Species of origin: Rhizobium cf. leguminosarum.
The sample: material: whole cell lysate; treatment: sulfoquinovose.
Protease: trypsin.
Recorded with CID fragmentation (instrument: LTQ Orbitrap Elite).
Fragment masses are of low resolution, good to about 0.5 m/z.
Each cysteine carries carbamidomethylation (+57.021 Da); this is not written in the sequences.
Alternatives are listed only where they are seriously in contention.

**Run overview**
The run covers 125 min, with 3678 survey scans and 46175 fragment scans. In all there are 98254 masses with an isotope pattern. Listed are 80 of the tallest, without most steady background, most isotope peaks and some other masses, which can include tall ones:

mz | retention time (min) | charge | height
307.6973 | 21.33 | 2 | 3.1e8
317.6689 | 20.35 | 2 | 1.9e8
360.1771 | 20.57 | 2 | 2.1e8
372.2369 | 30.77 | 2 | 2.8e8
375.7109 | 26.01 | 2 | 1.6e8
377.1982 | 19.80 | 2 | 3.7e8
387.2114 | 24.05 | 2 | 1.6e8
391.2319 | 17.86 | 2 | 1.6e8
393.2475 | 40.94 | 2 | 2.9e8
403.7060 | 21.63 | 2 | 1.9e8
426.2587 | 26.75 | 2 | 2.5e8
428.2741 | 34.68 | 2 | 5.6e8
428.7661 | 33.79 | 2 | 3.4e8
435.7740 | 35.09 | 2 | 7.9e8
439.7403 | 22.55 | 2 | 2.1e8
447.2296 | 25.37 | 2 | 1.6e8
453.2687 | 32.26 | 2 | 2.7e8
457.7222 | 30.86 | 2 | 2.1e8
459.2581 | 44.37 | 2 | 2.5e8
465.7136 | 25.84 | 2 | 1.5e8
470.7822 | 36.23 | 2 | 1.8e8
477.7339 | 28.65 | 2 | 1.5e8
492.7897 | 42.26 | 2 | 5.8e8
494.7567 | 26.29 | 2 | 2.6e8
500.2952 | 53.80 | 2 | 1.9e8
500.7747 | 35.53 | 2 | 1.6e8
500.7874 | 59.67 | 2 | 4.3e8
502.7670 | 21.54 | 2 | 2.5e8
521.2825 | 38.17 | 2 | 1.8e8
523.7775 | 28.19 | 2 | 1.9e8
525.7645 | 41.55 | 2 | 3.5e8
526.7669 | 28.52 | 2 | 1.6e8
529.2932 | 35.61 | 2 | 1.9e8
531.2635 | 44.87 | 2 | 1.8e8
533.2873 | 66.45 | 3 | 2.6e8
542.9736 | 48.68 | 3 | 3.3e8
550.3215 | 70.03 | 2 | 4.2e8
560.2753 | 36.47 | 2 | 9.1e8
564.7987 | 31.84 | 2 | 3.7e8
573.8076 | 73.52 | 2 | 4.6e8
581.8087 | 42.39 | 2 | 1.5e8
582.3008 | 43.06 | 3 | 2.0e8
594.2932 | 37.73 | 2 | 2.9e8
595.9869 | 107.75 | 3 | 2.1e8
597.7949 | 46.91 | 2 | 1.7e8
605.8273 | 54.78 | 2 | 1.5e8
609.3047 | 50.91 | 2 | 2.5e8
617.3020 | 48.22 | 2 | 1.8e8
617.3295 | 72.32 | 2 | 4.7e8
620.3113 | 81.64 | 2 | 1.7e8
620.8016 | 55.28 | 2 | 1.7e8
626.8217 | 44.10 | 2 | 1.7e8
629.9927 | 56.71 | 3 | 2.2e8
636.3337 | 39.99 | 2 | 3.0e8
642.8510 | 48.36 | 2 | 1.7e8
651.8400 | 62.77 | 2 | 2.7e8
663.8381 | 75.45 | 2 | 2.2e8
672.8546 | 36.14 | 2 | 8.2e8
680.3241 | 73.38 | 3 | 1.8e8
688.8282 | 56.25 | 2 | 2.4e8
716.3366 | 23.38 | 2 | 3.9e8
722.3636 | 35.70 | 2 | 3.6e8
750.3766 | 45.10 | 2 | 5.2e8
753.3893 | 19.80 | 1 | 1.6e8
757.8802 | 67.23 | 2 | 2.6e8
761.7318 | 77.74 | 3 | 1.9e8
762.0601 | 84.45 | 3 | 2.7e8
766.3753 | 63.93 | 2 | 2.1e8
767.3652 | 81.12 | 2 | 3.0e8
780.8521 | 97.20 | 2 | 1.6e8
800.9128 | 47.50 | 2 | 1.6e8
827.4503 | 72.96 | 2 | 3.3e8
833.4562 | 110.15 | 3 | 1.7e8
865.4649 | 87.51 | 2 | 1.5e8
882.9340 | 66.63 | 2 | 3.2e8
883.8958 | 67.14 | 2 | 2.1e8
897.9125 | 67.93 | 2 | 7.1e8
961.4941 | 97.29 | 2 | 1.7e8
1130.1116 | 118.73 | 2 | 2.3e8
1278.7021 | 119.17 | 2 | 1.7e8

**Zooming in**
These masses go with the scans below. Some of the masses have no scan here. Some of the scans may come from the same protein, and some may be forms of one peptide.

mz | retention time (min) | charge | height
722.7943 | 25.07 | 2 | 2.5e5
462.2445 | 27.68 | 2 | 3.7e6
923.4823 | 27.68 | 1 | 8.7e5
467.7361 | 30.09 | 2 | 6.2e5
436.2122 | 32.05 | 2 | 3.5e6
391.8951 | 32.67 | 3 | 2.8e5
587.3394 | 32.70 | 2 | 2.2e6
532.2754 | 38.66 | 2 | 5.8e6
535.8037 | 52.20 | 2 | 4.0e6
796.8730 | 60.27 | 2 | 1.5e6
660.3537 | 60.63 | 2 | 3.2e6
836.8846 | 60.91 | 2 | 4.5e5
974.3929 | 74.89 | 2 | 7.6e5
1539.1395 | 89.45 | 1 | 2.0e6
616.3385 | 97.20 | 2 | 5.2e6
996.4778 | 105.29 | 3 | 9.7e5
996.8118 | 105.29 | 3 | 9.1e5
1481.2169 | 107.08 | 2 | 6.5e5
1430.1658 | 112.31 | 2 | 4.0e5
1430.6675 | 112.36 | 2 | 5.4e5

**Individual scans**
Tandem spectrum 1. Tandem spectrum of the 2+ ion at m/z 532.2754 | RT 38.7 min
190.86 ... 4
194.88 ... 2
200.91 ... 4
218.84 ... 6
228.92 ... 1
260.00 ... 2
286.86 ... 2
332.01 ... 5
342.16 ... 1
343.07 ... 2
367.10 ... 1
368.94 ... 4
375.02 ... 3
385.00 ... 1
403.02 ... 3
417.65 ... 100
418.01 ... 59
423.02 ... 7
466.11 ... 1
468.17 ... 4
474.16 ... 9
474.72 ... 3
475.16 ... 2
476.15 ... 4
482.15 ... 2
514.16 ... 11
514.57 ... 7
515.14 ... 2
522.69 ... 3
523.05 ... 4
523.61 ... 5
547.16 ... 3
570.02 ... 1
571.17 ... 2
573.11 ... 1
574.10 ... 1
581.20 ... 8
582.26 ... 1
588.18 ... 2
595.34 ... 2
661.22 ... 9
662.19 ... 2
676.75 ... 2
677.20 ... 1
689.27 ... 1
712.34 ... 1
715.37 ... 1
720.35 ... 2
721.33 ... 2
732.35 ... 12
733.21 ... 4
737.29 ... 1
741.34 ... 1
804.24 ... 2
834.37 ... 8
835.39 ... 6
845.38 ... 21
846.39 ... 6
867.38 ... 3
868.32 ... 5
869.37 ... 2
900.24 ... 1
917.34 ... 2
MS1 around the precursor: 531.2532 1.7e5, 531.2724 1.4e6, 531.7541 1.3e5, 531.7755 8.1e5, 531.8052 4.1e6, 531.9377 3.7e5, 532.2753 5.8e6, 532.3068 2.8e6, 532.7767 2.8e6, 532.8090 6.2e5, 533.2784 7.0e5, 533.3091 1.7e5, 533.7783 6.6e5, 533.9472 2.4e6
Leading candidate: SMLANATDIK
Chance of being right: 0.99
Could also be: none close
Protein: Carbamoyl phosphate synthase large chain (carB, A0A7Y2R6A8, Rhizobium laguerreae)
Fragment ions:
200.91 b2-H2O
218.84 b2
260.00 y2
332.01 b3
403.02 b4
476.15 y4
547.16 y5
661.22 y6
662.19 y6 iso1
732.35 y7
733.21 y7 iso1
845.38 y8
846.39 y8 iso1

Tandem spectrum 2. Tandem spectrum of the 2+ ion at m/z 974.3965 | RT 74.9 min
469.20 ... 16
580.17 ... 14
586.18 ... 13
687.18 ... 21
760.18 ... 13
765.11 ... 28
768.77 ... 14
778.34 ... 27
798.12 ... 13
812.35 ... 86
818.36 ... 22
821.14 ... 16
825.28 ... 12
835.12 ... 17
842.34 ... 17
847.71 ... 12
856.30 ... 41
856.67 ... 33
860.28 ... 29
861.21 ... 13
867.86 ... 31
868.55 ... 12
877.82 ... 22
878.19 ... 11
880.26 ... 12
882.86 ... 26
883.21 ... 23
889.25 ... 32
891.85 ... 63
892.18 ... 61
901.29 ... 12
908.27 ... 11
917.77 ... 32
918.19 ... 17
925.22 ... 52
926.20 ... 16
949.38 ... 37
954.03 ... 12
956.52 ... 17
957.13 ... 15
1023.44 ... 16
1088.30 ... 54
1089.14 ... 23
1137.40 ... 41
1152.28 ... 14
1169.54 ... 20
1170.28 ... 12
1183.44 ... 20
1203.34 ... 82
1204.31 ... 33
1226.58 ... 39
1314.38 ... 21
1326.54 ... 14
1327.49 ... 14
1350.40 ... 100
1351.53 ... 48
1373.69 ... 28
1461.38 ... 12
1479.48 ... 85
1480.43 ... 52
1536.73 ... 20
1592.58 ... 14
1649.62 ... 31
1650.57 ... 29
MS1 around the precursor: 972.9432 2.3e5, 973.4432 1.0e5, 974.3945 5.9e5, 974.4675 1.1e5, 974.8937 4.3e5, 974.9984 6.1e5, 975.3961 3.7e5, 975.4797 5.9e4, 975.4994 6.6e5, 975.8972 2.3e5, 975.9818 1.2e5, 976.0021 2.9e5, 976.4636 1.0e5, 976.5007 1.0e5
Leading candidate: IGQGIEFDYCCCHAAF
Chance of being right: 0.99
Could also be: none close
Protein: Carbamoyl phosphate synthase large chain (carB, A0A7Y2R6A8, Rhizobium laguerreae)
Fragment ions:
469.20 b5
580.17 b6-H2O
765.11 y6
825.28 y13^2+
842.34 b8-H2O
856.30 b14^2+
860.28 b8
861.21 b8 iso1
889.25 y14^2+
891.85 b15^2+
917.77 y15^2+
925.22 y7
926.20 y7 iso1
1023.44 b9
1088.30 y8
1089.14 y8 iso1
1183.44 b10
1203.34 y9
1204.31 y9 iso1
1326.54 b11-NH3
1327.49 b11-NH3 iso1
1350.40 y10
1351.53 y10 iso1
1479.48 y11
1480.43 y11 iso1
1592.58 y12
1649.62 y13
1650.57 y13 iso1

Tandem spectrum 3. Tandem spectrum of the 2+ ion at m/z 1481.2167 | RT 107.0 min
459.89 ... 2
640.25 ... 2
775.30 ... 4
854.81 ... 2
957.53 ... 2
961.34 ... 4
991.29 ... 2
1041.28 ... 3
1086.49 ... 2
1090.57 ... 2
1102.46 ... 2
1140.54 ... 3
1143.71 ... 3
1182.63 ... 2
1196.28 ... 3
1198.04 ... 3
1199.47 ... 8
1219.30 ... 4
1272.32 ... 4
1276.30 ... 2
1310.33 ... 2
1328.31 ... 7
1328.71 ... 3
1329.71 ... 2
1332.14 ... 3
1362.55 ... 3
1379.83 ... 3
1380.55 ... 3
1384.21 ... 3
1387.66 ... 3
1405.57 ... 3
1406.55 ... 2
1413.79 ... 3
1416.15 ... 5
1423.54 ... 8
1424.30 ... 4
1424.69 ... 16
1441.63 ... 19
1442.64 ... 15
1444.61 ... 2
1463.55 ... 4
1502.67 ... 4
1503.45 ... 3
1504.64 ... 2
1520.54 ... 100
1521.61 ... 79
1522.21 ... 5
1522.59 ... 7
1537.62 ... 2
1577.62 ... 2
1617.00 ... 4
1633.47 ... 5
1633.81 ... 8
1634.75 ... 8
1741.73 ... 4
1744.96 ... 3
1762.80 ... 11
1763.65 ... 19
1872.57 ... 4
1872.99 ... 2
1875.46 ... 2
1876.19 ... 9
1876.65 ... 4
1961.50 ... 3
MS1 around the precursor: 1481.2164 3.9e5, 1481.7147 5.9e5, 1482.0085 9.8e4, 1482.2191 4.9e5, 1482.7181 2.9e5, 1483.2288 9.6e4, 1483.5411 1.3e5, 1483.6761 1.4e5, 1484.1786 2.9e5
Leading candidate: GLETGLTGLDEIEIPGFEEGESSQNAIR
Chance of being right: 0.90
Could also be: none close
Protein: Carbamoyl phosphate synthase large chain (carB, A0A7Y2R6A8, Rhizobium laguerreae)
Fragment ions:
775.30 y7
957.53 b10
961.34 y9
1086.49 b11
1090.57 y10
1199.47 b12
1219.30 y11
1328.71 b13
1329.71 b13 iso1
1405.57 y13-H2O
1423.54 y13
1424.69 b14-NH3
1441.63 b14
1442.64 b14 iso1
1502.67 y14-H2O
1520.54 y14
1521.61 y14 iso1
1577.62 b16-H2O
1633.81 y15
1634.75 y15 iso1
1762.80 y16

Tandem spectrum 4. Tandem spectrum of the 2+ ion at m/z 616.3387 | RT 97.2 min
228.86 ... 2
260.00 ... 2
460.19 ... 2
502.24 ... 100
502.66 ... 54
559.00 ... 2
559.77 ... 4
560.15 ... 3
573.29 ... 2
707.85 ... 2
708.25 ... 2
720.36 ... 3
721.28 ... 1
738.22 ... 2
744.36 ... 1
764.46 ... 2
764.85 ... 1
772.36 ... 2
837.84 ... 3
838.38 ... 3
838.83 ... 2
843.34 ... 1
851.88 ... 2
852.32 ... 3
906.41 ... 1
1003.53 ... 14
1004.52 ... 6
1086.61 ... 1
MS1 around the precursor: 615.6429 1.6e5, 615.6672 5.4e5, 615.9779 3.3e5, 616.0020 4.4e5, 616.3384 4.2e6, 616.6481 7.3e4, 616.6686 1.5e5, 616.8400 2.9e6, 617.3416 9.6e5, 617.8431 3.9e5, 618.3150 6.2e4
Leading candidate: IDPWFIAELK
Chance of being right: 0.99
Could also be: none close
Protein: Carbamoyl phosphate synthase large chain (carB, A0A7Y2R6A8, Rhizobium laguerreae)
Fragment ions:
460.19 y4
502.24 y8^2+
559.77 y9^2+
573.29 y5
720.36 y6
721.28 y6 iso1
772.36 b6
843.34 b7
1003.53 y8
1004.52 y8 iso1

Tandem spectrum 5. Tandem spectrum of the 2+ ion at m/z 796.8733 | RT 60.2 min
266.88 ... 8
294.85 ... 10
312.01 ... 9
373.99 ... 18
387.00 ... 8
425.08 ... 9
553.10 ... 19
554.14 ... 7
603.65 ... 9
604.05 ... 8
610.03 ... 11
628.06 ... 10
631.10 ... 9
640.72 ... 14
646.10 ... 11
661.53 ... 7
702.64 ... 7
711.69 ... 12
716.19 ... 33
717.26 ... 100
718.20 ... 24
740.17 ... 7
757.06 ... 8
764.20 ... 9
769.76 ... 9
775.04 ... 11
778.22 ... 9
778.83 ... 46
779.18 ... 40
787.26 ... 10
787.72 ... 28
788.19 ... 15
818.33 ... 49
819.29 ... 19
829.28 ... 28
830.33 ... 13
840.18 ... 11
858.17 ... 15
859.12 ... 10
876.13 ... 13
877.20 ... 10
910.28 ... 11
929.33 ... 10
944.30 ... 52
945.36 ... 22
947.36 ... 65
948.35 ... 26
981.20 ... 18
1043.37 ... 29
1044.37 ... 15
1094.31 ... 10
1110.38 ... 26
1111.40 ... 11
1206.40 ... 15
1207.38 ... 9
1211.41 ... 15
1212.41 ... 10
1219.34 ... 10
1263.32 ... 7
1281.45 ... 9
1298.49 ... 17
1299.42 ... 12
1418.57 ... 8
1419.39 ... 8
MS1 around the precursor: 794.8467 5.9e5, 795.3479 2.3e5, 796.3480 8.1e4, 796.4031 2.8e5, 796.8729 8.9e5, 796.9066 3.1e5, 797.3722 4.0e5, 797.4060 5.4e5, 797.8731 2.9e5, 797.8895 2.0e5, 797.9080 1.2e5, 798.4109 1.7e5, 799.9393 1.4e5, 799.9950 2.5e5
Leading candidate: MYSTYETPFVGAAR
Chance of being right: 0.99
Could also be: none close
Protein: Carbamoyl phosphate synthase large chain (carB, A0A7Y2R6A8, Rhizobium laguerreae)
Fragment ions:
266.88 a2
294.85 b2
373.99 y4
628.06 b5-H2O
646.10 b5
717.26 y7
718.20 y7 iso1
757.06 b6-H2O
775.04 b6
787.72 prec-H2O^2+
818.33 y8
819.29 y8 iso1
858.17 b7-H2O
859.12 b7-H2O iso1
876.13 b7
929.33 y9-H2O
947.36 y9
948.35 y9 iso1
1110.38 y10
1111.40 y10 iso1
1211.41 y11
1212.41 y11 iso1
1219.34 b10
1281.45 y12-NH3
1298.49 y12
1299.42 y12 iso1
1418.57 b13
1419.39 b13 iso1

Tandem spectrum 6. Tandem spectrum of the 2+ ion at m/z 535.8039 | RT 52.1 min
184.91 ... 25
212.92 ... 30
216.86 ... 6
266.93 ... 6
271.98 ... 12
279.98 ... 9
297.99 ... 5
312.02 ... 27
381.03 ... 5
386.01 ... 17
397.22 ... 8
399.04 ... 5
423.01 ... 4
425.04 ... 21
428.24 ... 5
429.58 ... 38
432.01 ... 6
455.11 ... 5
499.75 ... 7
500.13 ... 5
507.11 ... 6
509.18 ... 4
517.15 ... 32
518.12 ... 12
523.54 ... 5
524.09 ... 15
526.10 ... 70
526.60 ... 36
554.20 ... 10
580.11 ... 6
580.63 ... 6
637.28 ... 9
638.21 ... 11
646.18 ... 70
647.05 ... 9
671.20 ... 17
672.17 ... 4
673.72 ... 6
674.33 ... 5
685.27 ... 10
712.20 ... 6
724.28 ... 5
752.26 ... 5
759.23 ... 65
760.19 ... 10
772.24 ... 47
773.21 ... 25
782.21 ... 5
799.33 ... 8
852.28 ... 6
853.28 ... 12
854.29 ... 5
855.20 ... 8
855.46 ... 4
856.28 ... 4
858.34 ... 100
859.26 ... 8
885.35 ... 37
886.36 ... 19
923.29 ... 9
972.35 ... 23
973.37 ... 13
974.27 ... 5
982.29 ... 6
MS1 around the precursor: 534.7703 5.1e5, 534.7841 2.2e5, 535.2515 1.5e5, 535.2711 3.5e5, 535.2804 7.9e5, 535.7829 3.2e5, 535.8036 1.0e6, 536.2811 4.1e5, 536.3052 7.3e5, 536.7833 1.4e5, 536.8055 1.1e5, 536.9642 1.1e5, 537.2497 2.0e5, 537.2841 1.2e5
Leading candidate: LVVIEMNPR
Chance of being right: 0.99
Could also be: none close
Protein: Carbamoyl phosphate synthase large chain (carB, A0A7Y2R6A8, Rhizobium laguerreae)
Fragment ions:
184.91 a2
212.92 b2
271.98 y2
312.02 b3
386.01 y3
425.04 b4
429.58 y7^2+
500.13 y4-NH3
517.15 y4
518.12 y4 iso1
526.60 prec-H2O^2+
554.20 b5
646.18 y5
647.05 y5 iso1
685.27 b6
759.23 y6
760.19 y6 iso1
782.21 b7-NH3
799.33 b7
858.34 y7
859.26 y7 iso1

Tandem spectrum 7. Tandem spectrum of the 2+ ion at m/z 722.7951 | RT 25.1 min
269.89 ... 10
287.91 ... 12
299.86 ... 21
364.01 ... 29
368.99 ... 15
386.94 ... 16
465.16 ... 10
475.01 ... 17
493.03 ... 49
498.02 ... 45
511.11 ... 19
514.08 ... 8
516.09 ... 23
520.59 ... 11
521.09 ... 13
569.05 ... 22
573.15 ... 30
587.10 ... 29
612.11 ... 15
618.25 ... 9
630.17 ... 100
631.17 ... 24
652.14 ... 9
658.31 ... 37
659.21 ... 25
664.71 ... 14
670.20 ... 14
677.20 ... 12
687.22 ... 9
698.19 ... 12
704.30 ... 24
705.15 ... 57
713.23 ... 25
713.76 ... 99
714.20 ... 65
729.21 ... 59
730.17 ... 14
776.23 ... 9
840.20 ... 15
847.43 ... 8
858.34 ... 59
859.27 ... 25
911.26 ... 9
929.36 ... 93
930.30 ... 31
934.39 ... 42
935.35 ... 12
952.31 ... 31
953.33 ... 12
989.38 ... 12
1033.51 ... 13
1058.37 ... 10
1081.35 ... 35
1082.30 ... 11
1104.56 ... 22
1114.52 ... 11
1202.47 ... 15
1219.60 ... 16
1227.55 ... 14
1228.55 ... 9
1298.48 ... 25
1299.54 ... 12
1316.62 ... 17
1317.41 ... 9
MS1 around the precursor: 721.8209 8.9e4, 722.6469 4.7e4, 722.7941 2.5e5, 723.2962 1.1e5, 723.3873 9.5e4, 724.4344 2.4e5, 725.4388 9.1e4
Leading candidate: [Gln->pyro-Glu]-QGMSEAEVHEGCK
Chance of being right: 0.99
Could also be: none close
Protein: Carbamoyl phosphate synthase large chain (carB, A0A7Y2R6A8, Rhizobium laguerreae)
Fragment ions:
364.01 y3
368.99 b4-H2O
386.94 b4
465.16 y8^2+
493.03 y4
498.02 b5-H2O
516.09 b5
569.05 b6-H2O
573.15 y10^2+
587.10 b6
630.17 y5
631.17 y5 iso1
698.19 b7-H2O
713.76 prec-H2O^2+
729.21 y6
730.17 y6 iso1
858.34 y7
859.27 y7 iso1
929.36 y8
930.30 y8 iso1
934.39 b9-H2O
935.35 b9-H2O iso1
952.31 b9
953.33 b9 iso1
1058.37 y9
1081.35 b10
1082.30 b10 iso1
1298.48 b12
1299.54 b12 iso1

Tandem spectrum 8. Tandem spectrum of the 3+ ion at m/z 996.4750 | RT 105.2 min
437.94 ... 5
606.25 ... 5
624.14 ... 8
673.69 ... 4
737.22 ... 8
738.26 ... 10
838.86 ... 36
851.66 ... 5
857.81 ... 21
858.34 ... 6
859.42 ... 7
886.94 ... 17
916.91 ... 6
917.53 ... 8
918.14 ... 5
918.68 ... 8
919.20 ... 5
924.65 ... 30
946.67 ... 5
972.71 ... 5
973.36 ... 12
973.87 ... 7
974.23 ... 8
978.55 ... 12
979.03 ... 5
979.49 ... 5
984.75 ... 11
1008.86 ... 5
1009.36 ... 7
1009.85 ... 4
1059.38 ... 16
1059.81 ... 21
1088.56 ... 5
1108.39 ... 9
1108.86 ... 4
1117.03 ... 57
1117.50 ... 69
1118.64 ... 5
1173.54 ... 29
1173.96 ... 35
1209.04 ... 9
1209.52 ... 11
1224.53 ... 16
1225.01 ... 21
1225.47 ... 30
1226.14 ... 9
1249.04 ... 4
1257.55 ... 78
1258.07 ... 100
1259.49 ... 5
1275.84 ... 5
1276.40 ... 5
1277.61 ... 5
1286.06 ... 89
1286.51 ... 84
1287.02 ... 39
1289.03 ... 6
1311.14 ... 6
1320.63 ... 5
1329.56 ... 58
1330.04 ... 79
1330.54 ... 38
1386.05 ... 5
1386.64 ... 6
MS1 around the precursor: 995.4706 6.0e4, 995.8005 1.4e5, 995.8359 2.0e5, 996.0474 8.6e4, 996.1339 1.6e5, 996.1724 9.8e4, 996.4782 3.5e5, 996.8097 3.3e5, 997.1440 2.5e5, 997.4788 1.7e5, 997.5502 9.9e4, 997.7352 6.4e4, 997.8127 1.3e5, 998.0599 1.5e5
Leading candidate: ESLSGPALDTALDELENQWNLGESDRK
Chance of being right: 0.99
Could also be: none close
Protein: Carbamoyl phosphate synthase large chain (carB, A0A7Y2R6A8, Rhizobium laguerreae)
Fragment ions:
838.86 y22^3+
857.81 y23^3+
859.42 y14^2+
886.94 y24^3+
916.91 y15^2+
918.68 y8 or y25-H2O^3+
924.65 y25^3+
973.36 y16^2+
1059.81 y18^2+
1117.50 y19^2+
1173.96 y20^2+
1209.52 y21^2+
1258.07 y22^2+
1286.51 y23^2+
1330.04 y24^2+

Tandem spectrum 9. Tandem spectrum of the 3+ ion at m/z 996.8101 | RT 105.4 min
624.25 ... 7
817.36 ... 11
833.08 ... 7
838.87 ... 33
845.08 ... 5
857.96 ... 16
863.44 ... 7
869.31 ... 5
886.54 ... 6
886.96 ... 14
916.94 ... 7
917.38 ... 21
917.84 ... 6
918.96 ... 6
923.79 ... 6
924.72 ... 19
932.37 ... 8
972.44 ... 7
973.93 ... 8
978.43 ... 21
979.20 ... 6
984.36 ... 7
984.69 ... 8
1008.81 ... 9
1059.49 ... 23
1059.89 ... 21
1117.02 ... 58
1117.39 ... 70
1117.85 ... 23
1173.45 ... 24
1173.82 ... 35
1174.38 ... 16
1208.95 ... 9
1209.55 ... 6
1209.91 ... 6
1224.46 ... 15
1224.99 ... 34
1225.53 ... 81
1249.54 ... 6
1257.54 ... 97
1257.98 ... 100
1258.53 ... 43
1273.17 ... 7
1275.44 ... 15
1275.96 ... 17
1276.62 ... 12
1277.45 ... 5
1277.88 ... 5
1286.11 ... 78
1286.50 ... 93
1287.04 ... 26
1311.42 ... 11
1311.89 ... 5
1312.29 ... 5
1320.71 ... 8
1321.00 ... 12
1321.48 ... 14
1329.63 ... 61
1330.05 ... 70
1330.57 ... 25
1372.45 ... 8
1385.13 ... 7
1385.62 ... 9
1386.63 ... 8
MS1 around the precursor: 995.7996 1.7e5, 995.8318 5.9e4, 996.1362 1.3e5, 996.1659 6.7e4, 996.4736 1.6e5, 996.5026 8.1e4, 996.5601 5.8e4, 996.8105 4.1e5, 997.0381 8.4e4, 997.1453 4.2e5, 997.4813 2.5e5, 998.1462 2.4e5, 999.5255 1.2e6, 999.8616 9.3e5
Leading candidate: ESLSGPALDTALDELENQWNLGESDRK as its M+1 isotope
Chance of being right: 0.45
Could also be: ESLSGPALDTALDELENQWN[Deamidated]LGESDRK (prob. 0.20); ESLSGPALDTALDELEN[Deamidated]QWNLGESDRK (prob. 0.20); ESLSGPALDTALDELENQ[Deamidated]WNLGESDRK (prob. 0.05)
The 1 Da shift has two readings: isotope or deamidation.
Protein: Carbamoyl phosphate synthase large chain (carB, A0A7Y2R6A8, Rhizobium laguerreae)
Fragment ions, taking the likeliest candidate:
624.25 b7-H2O
838.87 y22^3+
857.96 y23^3+
886.96 y24^3+
917.38 y15^2+
924.72 y25^3+
1008.81 y17^2+
1059.49 y18^2+
1117.39 y19^2+
1173.82 y20^2+
1208.95 y21^2+
1257.98 y22^2+
1286.50 y23^2+
1330.05 y24^2+

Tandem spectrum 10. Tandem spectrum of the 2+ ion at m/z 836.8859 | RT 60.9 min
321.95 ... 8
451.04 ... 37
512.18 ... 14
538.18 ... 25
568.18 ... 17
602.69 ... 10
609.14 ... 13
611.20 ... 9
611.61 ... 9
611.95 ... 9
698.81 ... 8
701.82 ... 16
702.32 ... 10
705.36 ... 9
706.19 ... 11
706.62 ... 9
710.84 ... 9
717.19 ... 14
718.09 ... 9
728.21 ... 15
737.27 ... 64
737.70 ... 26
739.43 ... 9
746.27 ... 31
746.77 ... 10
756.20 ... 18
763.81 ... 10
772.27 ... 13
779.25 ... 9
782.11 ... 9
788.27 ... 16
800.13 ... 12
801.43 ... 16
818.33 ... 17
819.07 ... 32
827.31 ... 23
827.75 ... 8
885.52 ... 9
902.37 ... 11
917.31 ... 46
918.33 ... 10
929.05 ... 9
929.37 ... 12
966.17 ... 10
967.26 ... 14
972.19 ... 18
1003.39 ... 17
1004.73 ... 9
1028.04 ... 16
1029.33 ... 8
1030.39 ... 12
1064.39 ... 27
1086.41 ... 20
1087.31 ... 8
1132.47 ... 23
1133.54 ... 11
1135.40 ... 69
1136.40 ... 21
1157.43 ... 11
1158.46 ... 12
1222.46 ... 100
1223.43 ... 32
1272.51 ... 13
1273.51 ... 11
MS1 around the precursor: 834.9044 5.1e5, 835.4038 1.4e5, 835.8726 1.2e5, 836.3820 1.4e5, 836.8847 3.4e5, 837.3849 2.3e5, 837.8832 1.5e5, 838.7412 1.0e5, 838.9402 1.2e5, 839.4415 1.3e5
Leading candidate: RIDTCAAEFASPTAY
Chance of being right: 0.99
Could also be: none close
Protein: Carbamoyl phosphate synthase large chain (carB, A0A7Y2R6A8, Rhizobium laguerreae)
Fragment ions:
451.04 y4
538.18 y5
609.14 y6
717.19 b6
746.27 b14^2+
756.20 y7
788.27 b7
827.75 prec-H2O^2+
917.31 b8
918.33 b8 iso1
1064.39 b9
1135.40 b10
1136.40 b10 iso1
1222.46 b11
1223.43 b11 iso1

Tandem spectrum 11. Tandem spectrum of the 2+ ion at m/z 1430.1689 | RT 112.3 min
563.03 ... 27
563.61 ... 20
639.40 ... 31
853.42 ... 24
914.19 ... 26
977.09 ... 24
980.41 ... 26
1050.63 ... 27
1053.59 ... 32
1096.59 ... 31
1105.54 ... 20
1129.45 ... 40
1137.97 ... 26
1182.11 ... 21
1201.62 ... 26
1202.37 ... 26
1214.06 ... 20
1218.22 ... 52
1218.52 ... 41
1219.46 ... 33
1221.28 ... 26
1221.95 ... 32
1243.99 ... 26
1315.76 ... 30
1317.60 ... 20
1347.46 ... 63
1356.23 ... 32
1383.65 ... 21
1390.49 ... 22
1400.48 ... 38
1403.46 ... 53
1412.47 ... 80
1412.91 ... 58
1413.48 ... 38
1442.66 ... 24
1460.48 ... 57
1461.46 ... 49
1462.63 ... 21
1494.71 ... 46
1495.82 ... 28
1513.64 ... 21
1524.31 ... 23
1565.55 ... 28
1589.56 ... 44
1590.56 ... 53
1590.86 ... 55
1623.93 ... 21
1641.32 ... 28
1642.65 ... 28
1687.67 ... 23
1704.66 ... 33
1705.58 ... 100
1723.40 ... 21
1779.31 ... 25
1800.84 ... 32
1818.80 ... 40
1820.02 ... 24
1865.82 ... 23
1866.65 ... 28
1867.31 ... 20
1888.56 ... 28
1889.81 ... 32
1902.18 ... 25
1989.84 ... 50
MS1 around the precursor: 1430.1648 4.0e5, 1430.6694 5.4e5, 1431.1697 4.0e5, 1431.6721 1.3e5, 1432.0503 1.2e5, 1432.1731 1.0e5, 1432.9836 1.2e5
Leading candidate: ESLSGPALDTALDELENQWNLGESDR
Chance of being right: 0.90
Could also be: none close
Protein: Carbamoyl phosphate synthase large chain (carB, A0A7Y2R6A8, Rhizobium laguerreae)
Fragment ions:
563.03 y5
1218.52 y10
1219.46 y10 iso1
1221.95 y22^2+
1347.46 y11
1460.48 y12
1461.46 y12 iso1
1589.56 y13
1590.56 y13 iso1
1687.67 y14-NH3
1704.66 y14
1865.82 b18-H2O
1866.65 b18-H2O iso1
1989.84 y17

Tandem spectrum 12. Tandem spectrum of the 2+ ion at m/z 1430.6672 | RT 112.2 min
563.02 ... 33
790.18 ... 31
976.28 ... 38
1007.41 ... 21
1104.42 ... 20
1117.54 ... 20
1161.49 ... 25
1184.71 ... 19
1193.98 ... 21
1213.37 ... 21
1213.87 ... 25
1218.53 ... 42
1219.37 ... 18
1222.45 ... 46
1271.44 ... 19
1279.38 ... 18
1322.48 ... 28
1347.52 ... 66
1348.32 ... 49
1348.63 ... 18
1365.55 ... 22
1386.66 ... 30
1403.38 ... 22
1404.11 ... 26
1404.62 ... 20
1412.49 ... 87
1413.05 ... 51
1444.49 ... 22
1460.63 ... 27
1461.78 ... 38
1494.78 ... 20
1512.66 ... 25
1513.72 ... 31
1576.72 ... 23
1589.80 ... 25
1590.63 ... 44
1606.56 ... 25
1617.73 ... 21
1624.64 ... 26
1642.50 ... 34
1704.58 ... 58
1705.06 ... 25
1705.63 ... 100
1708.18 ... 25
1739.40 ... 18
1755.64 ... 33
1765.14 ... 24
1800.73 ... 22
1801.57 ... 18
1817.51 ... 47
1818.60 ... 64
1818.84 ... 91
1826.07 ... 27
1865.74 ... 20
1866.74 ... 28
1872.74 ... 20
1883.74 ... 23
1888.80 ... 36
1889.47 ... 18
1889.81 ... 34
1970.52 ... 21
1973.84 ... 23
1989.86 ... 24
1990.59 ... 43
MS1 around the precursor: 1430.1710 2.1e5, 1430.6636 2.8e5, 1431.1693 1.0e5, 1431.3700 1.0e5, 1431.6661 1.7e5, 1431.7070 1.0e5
Leading candidate: ESLSGPALDTALDELENQWNLGESDR as its M+1 isotope
Chance of being right: 0.99
Could also be: none close
Protein: Carbamoyl phosphate synthase large chain (carB, A0A7Y2R6A8, Rhizobium laguerreae)
Fragment ions:
563.02 y5
790.18 y7
976.28 y8
1104.42 y9
1218.53 y10
1219.37 y10 iso1
1222.45 y22^2+
1347.52 y11
1365.55 y25^2+
1460.63 y12
1512.66 b15
1589.80 y13
1704.58 y14
1755.64 b17
1800.73 y15-NH3
1801.57 y15-NH3 iso1
1817.51 y15
1818.60 y15 iso1
1865.74 b18-H2O
1866.74 b18-NH3
1883.74 b18
1888.80 y16
1989.86 y17

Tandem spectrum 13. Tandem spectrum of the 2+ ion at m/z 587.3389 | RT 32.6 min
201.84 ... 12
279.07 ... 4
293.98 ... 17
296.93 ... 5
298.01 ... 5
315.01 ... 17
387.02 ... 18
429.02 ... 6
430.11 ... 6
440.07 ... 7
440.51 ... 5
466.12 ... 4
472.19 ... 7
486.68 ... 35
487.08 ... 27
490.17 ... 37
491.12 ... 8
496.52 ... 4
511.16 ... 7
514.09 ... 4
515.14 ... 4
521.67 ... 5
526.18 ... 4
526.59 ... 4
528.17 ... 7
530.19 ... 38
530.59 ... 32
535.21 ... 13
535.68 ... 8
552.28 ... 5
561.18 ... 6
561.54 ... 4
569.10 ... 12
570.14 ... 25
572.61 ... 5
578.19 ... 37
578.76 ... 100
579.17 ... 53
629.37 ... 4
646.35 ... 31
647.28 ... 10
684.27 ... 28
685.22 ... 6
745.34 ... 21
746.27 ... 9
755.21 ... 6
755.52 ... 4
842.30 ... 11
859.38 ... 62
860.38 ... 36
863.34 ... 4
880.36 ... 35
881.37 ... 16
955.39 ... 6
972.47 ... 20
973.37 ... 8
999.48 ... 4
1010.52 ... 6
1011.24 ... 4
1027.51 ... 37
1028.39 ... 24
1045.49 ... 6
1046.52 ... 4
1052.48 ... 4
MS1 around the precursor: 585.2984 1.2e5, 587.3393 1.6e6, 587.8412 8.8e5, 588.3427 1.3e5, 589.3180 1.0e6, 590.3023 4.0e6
Leading candidate: NSLNVRPVFK
Chance of being right: 0.99
Could also be: none close
Protein: Carbamoyl phosphate synthase large chain (carB, A0A7Y2R6A8, Rhizobium laguerreae)
Fragment ions:
201.84 b2
293.98 y2
296.93 b3-H2O
298.01 b3-NH3
315.01 b3
429.02 b4
472.19 y4-H2O
486.68 y8^2+
490.17 y4
491.12 y4 iso1
511.16 b5-NH3
528.17 b5
530.19 y9^2+
578.76 prec-H2O^2+
579.17 prec-NH3^2+
646.35 y5
647.28 y5 iso1
684.27 b6
685.22 b6 iso1
745.34 y6
746.27 y6 iso1
842.30 y7-NH3
859.38 y7
860.38 y7 iso1
863.34 b8-NH3
880.36 b8
881.37 b8 iso1
955.39 y8-NH3
972.47 y8
973.37 y8 iso1
999.48 a9
1010.52 b9-NH3
1027.51 b9
1028.39 b9 iso1

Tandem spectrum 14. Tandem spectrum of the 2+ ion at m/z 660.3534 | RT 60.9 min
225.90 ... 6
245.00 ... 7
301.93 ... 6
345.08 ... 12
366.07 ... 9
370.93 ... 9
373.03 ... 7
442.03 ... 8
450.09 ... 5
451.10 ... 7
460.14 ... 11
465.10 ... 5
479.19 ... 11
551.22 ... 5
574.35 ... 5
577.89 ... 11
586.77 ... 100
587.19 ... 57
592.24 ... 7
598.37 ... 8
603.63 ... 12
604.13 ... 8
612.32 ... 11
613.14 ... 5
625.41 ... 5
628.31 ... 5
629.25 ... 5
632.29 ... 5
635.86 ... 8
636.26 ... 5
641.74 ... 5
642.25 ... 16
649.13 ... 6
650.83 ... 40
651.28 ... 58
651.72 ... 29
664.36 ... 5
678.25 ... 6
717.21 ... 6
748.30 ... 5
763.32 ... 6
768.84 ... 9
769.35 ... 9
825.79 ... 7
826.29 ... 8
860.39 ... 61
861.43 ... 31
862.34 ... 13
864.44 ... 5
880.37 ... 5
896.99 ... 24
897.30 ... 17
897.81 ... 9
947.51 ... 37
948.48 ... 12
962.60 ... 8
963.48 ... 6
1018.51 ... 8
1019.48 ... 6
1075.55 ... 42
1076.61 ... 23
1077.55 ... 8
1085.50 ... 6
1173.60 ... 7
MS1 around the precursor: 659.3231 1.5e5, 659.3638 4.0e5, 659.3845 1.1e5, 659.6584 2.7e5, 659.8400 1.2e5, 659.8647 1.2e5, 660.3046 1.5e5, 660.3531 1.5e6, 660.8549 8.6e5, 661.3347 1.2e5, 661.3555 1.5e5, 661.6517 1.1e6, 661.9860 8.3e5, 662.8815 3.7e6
Leading candidate: FPGASPVLTTAMK
Chance of being right: 0.99
Could also be: none close
Protein: Carbamoyl phosphate synthase large chain (carB, A0A7Y2R6A8, Rhizobium laguerreae)
Fragment ions:
245.00 b2
345.08 a4
373.03 b4
450.09 y4
460.14 b5
551.22 y5
577.89 y12-H2O^2+
586.77 y12^2+
628.31 a7
651.28 prec-H2O^2+
664.36 y6
763.32 y7
769.35 b8
860.39 y8
861.43 y8 iso1
947.51 y9
948.48 y9 iso1
1018.51 y10
1019.48 y10 iso1
1075.55 y11
1076.61 y11 iso1
1173.60 b12

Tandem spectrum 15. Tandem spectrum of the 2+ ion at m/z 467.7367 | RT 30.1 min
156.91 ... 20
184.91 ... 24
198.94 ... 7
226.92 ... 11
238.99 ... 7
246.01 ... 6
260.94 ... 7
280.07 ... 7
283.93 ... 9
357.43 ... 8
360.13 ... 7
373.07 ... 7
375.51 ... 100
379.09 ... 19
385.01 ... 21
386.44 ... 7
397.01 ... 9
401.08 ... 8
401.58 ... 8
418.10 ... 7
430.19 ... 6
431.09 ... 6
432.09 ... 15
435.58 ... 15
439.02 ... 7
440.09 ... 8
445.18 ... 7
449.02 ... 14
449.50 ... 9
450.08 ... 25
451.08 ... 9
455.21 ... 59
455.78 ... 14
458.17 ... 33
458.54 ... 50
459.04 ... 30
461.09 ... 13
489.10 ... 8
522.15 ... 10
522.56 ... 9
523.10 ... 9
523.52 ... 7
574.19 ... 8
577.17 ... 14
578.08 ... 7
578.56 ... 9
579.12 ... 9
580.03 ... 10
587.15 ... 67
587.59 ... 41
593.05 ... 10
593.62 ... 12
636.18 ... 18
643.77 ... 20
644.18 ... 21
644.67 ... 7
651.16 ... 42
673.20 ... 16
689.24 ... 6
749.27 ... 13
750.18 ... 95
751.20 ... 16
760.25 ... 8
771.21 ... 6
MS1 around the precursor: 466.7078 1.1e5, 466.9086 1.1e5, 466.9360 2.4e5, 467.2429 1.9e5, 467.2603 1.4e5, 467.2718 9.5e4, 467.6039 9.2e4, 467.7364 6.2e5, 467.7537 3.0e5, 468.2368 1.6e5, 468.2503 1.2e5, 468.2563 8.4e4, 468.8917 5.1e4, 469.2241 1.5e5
Leading candidate: AIVEM[Oxidation]EAR
Chance of being right: 0.90
Could also be: none close
Protein: Carbamoyl phosphate synthase large chain (carB, A0A7Y2R6A8, Rhizobium laguerreae)
Fragment ions:
156.91 a2 or y1-H2O
184.91 b2
246.01 y2
283.93 b3
375.51 y6^2+
432.09 y7^2+
458.54 prec-H2O^2+
522.15 y4
651.16 y5
689.24 b6
750.18 y6
751.20 y6 iso1
760.25 b7

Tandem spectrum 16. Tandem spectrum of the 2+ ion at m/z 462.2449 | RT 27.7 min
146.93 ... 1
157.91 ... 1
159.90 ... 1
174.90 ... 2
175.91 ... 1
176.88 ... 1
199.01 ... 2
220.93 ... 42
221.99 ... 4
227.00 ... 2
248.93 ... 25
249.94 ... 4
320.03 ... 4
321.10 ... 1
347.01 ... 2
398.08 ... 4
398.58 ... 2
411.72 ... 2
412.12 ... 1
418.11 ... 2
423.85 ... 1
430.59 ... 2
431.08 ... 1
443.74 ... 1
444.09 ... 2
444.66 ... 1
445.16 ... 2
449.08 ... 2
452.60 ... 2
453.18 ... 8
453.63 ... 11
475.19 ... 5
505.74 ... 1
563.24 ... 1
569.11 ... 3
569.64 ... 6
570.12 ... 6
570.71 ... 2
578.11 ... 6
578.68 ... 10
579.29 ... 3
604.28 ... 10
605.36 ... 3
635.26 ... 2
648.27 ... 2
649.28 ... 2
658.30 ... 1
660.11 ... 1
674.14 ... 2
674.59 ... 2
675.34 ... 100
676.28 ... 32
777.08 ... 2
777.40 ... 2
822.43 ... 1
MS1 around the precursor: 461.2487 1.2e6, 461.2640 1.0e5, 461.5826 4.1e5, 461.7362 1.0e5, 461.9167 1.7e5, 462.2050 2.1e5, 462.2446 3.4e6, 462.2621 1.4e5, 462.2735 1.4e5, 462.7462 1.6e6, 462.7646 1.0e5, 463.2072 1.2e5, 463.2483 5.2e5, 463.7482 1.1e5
Leading candidate: TFAESLQK
Chance of being right: 0.99
Could also be: none close
Protein: Carbamoyl phosphate synthase large chain (carB, A0A7Y2R6A8, Rhizobium laguerreae)
Fragment ions:
220.93 a2
248.93 b2
320.03 b3
449.08 b4
453.18 prec-H2O^2+
475.19 y4
604.28 y5
605.36 y5 iso1
675.34 y6
676.28 y6 iso1

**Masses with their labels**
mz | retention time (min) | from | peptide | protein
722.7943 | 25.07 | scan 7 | [Gln->pyro-Glu]-QGMSEAEVHEGCK | carB
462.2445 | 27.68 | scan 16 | TFAESLQK | carB
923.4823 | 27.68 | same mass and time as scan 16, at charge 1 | TFAESLQK | carB
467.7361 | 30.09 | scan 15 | AIVEM[Oxidation]EAR | carB
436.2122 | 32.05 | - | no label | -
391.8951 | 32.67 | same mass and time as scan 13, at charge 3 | NSLNVRPVFK | carB
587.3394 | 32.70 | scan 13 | NSLNVRPVFK | carB
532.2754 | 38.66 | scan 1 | SMLANATDIK | carB
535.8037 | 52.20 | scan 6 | LVVIEMNPR | carB
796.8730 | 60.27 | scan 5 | MYSTYETPFVGAAR | carB
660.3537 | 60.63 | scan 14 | FPGASPVLTTAMK | carB
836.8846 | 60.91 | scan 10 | RIDTCAAEFASPTAY | carB
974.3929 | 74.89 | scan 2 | IGQGIEFDYCCCHAAF | carB
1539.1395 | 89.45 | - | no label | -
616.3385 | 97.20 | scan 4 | IDPWFIAELK | carB
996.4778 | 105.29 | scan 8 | ESLSGPALDTALDELENQWNLGESDRK | carB
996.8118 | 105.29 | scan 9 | ESLSGPALDTALDELENQWNLGESDRK as its M+1 isotope (uncertain) | carB
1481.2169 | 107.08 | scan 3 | GLETGLTGLDEIEIPGFEEGESSQNAIR | carB
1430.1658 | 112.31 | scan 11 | ESLSGPALDTALDELENQWNLGESDR | carB
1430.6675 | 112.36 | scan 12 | ESLSGPALDTALDELENQWNLGESDR as its M+1 isotope | carB

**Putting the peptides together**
- Scans 1, 2, 3, 4, 5, 6, 7, 8, 9, 10, 11, 12, 13, 14, 15 and 16: 14 peptides of Carbamoyl phosphate synthase large chain (carB, A0A7Y2R6A8, Rhizobium laguerreae). These scans cover residues 146-155, 171-197, 348-356, 420-432, 443-450, 454-481, 501-531, 573-611 and 632-647 of its 1162 residues.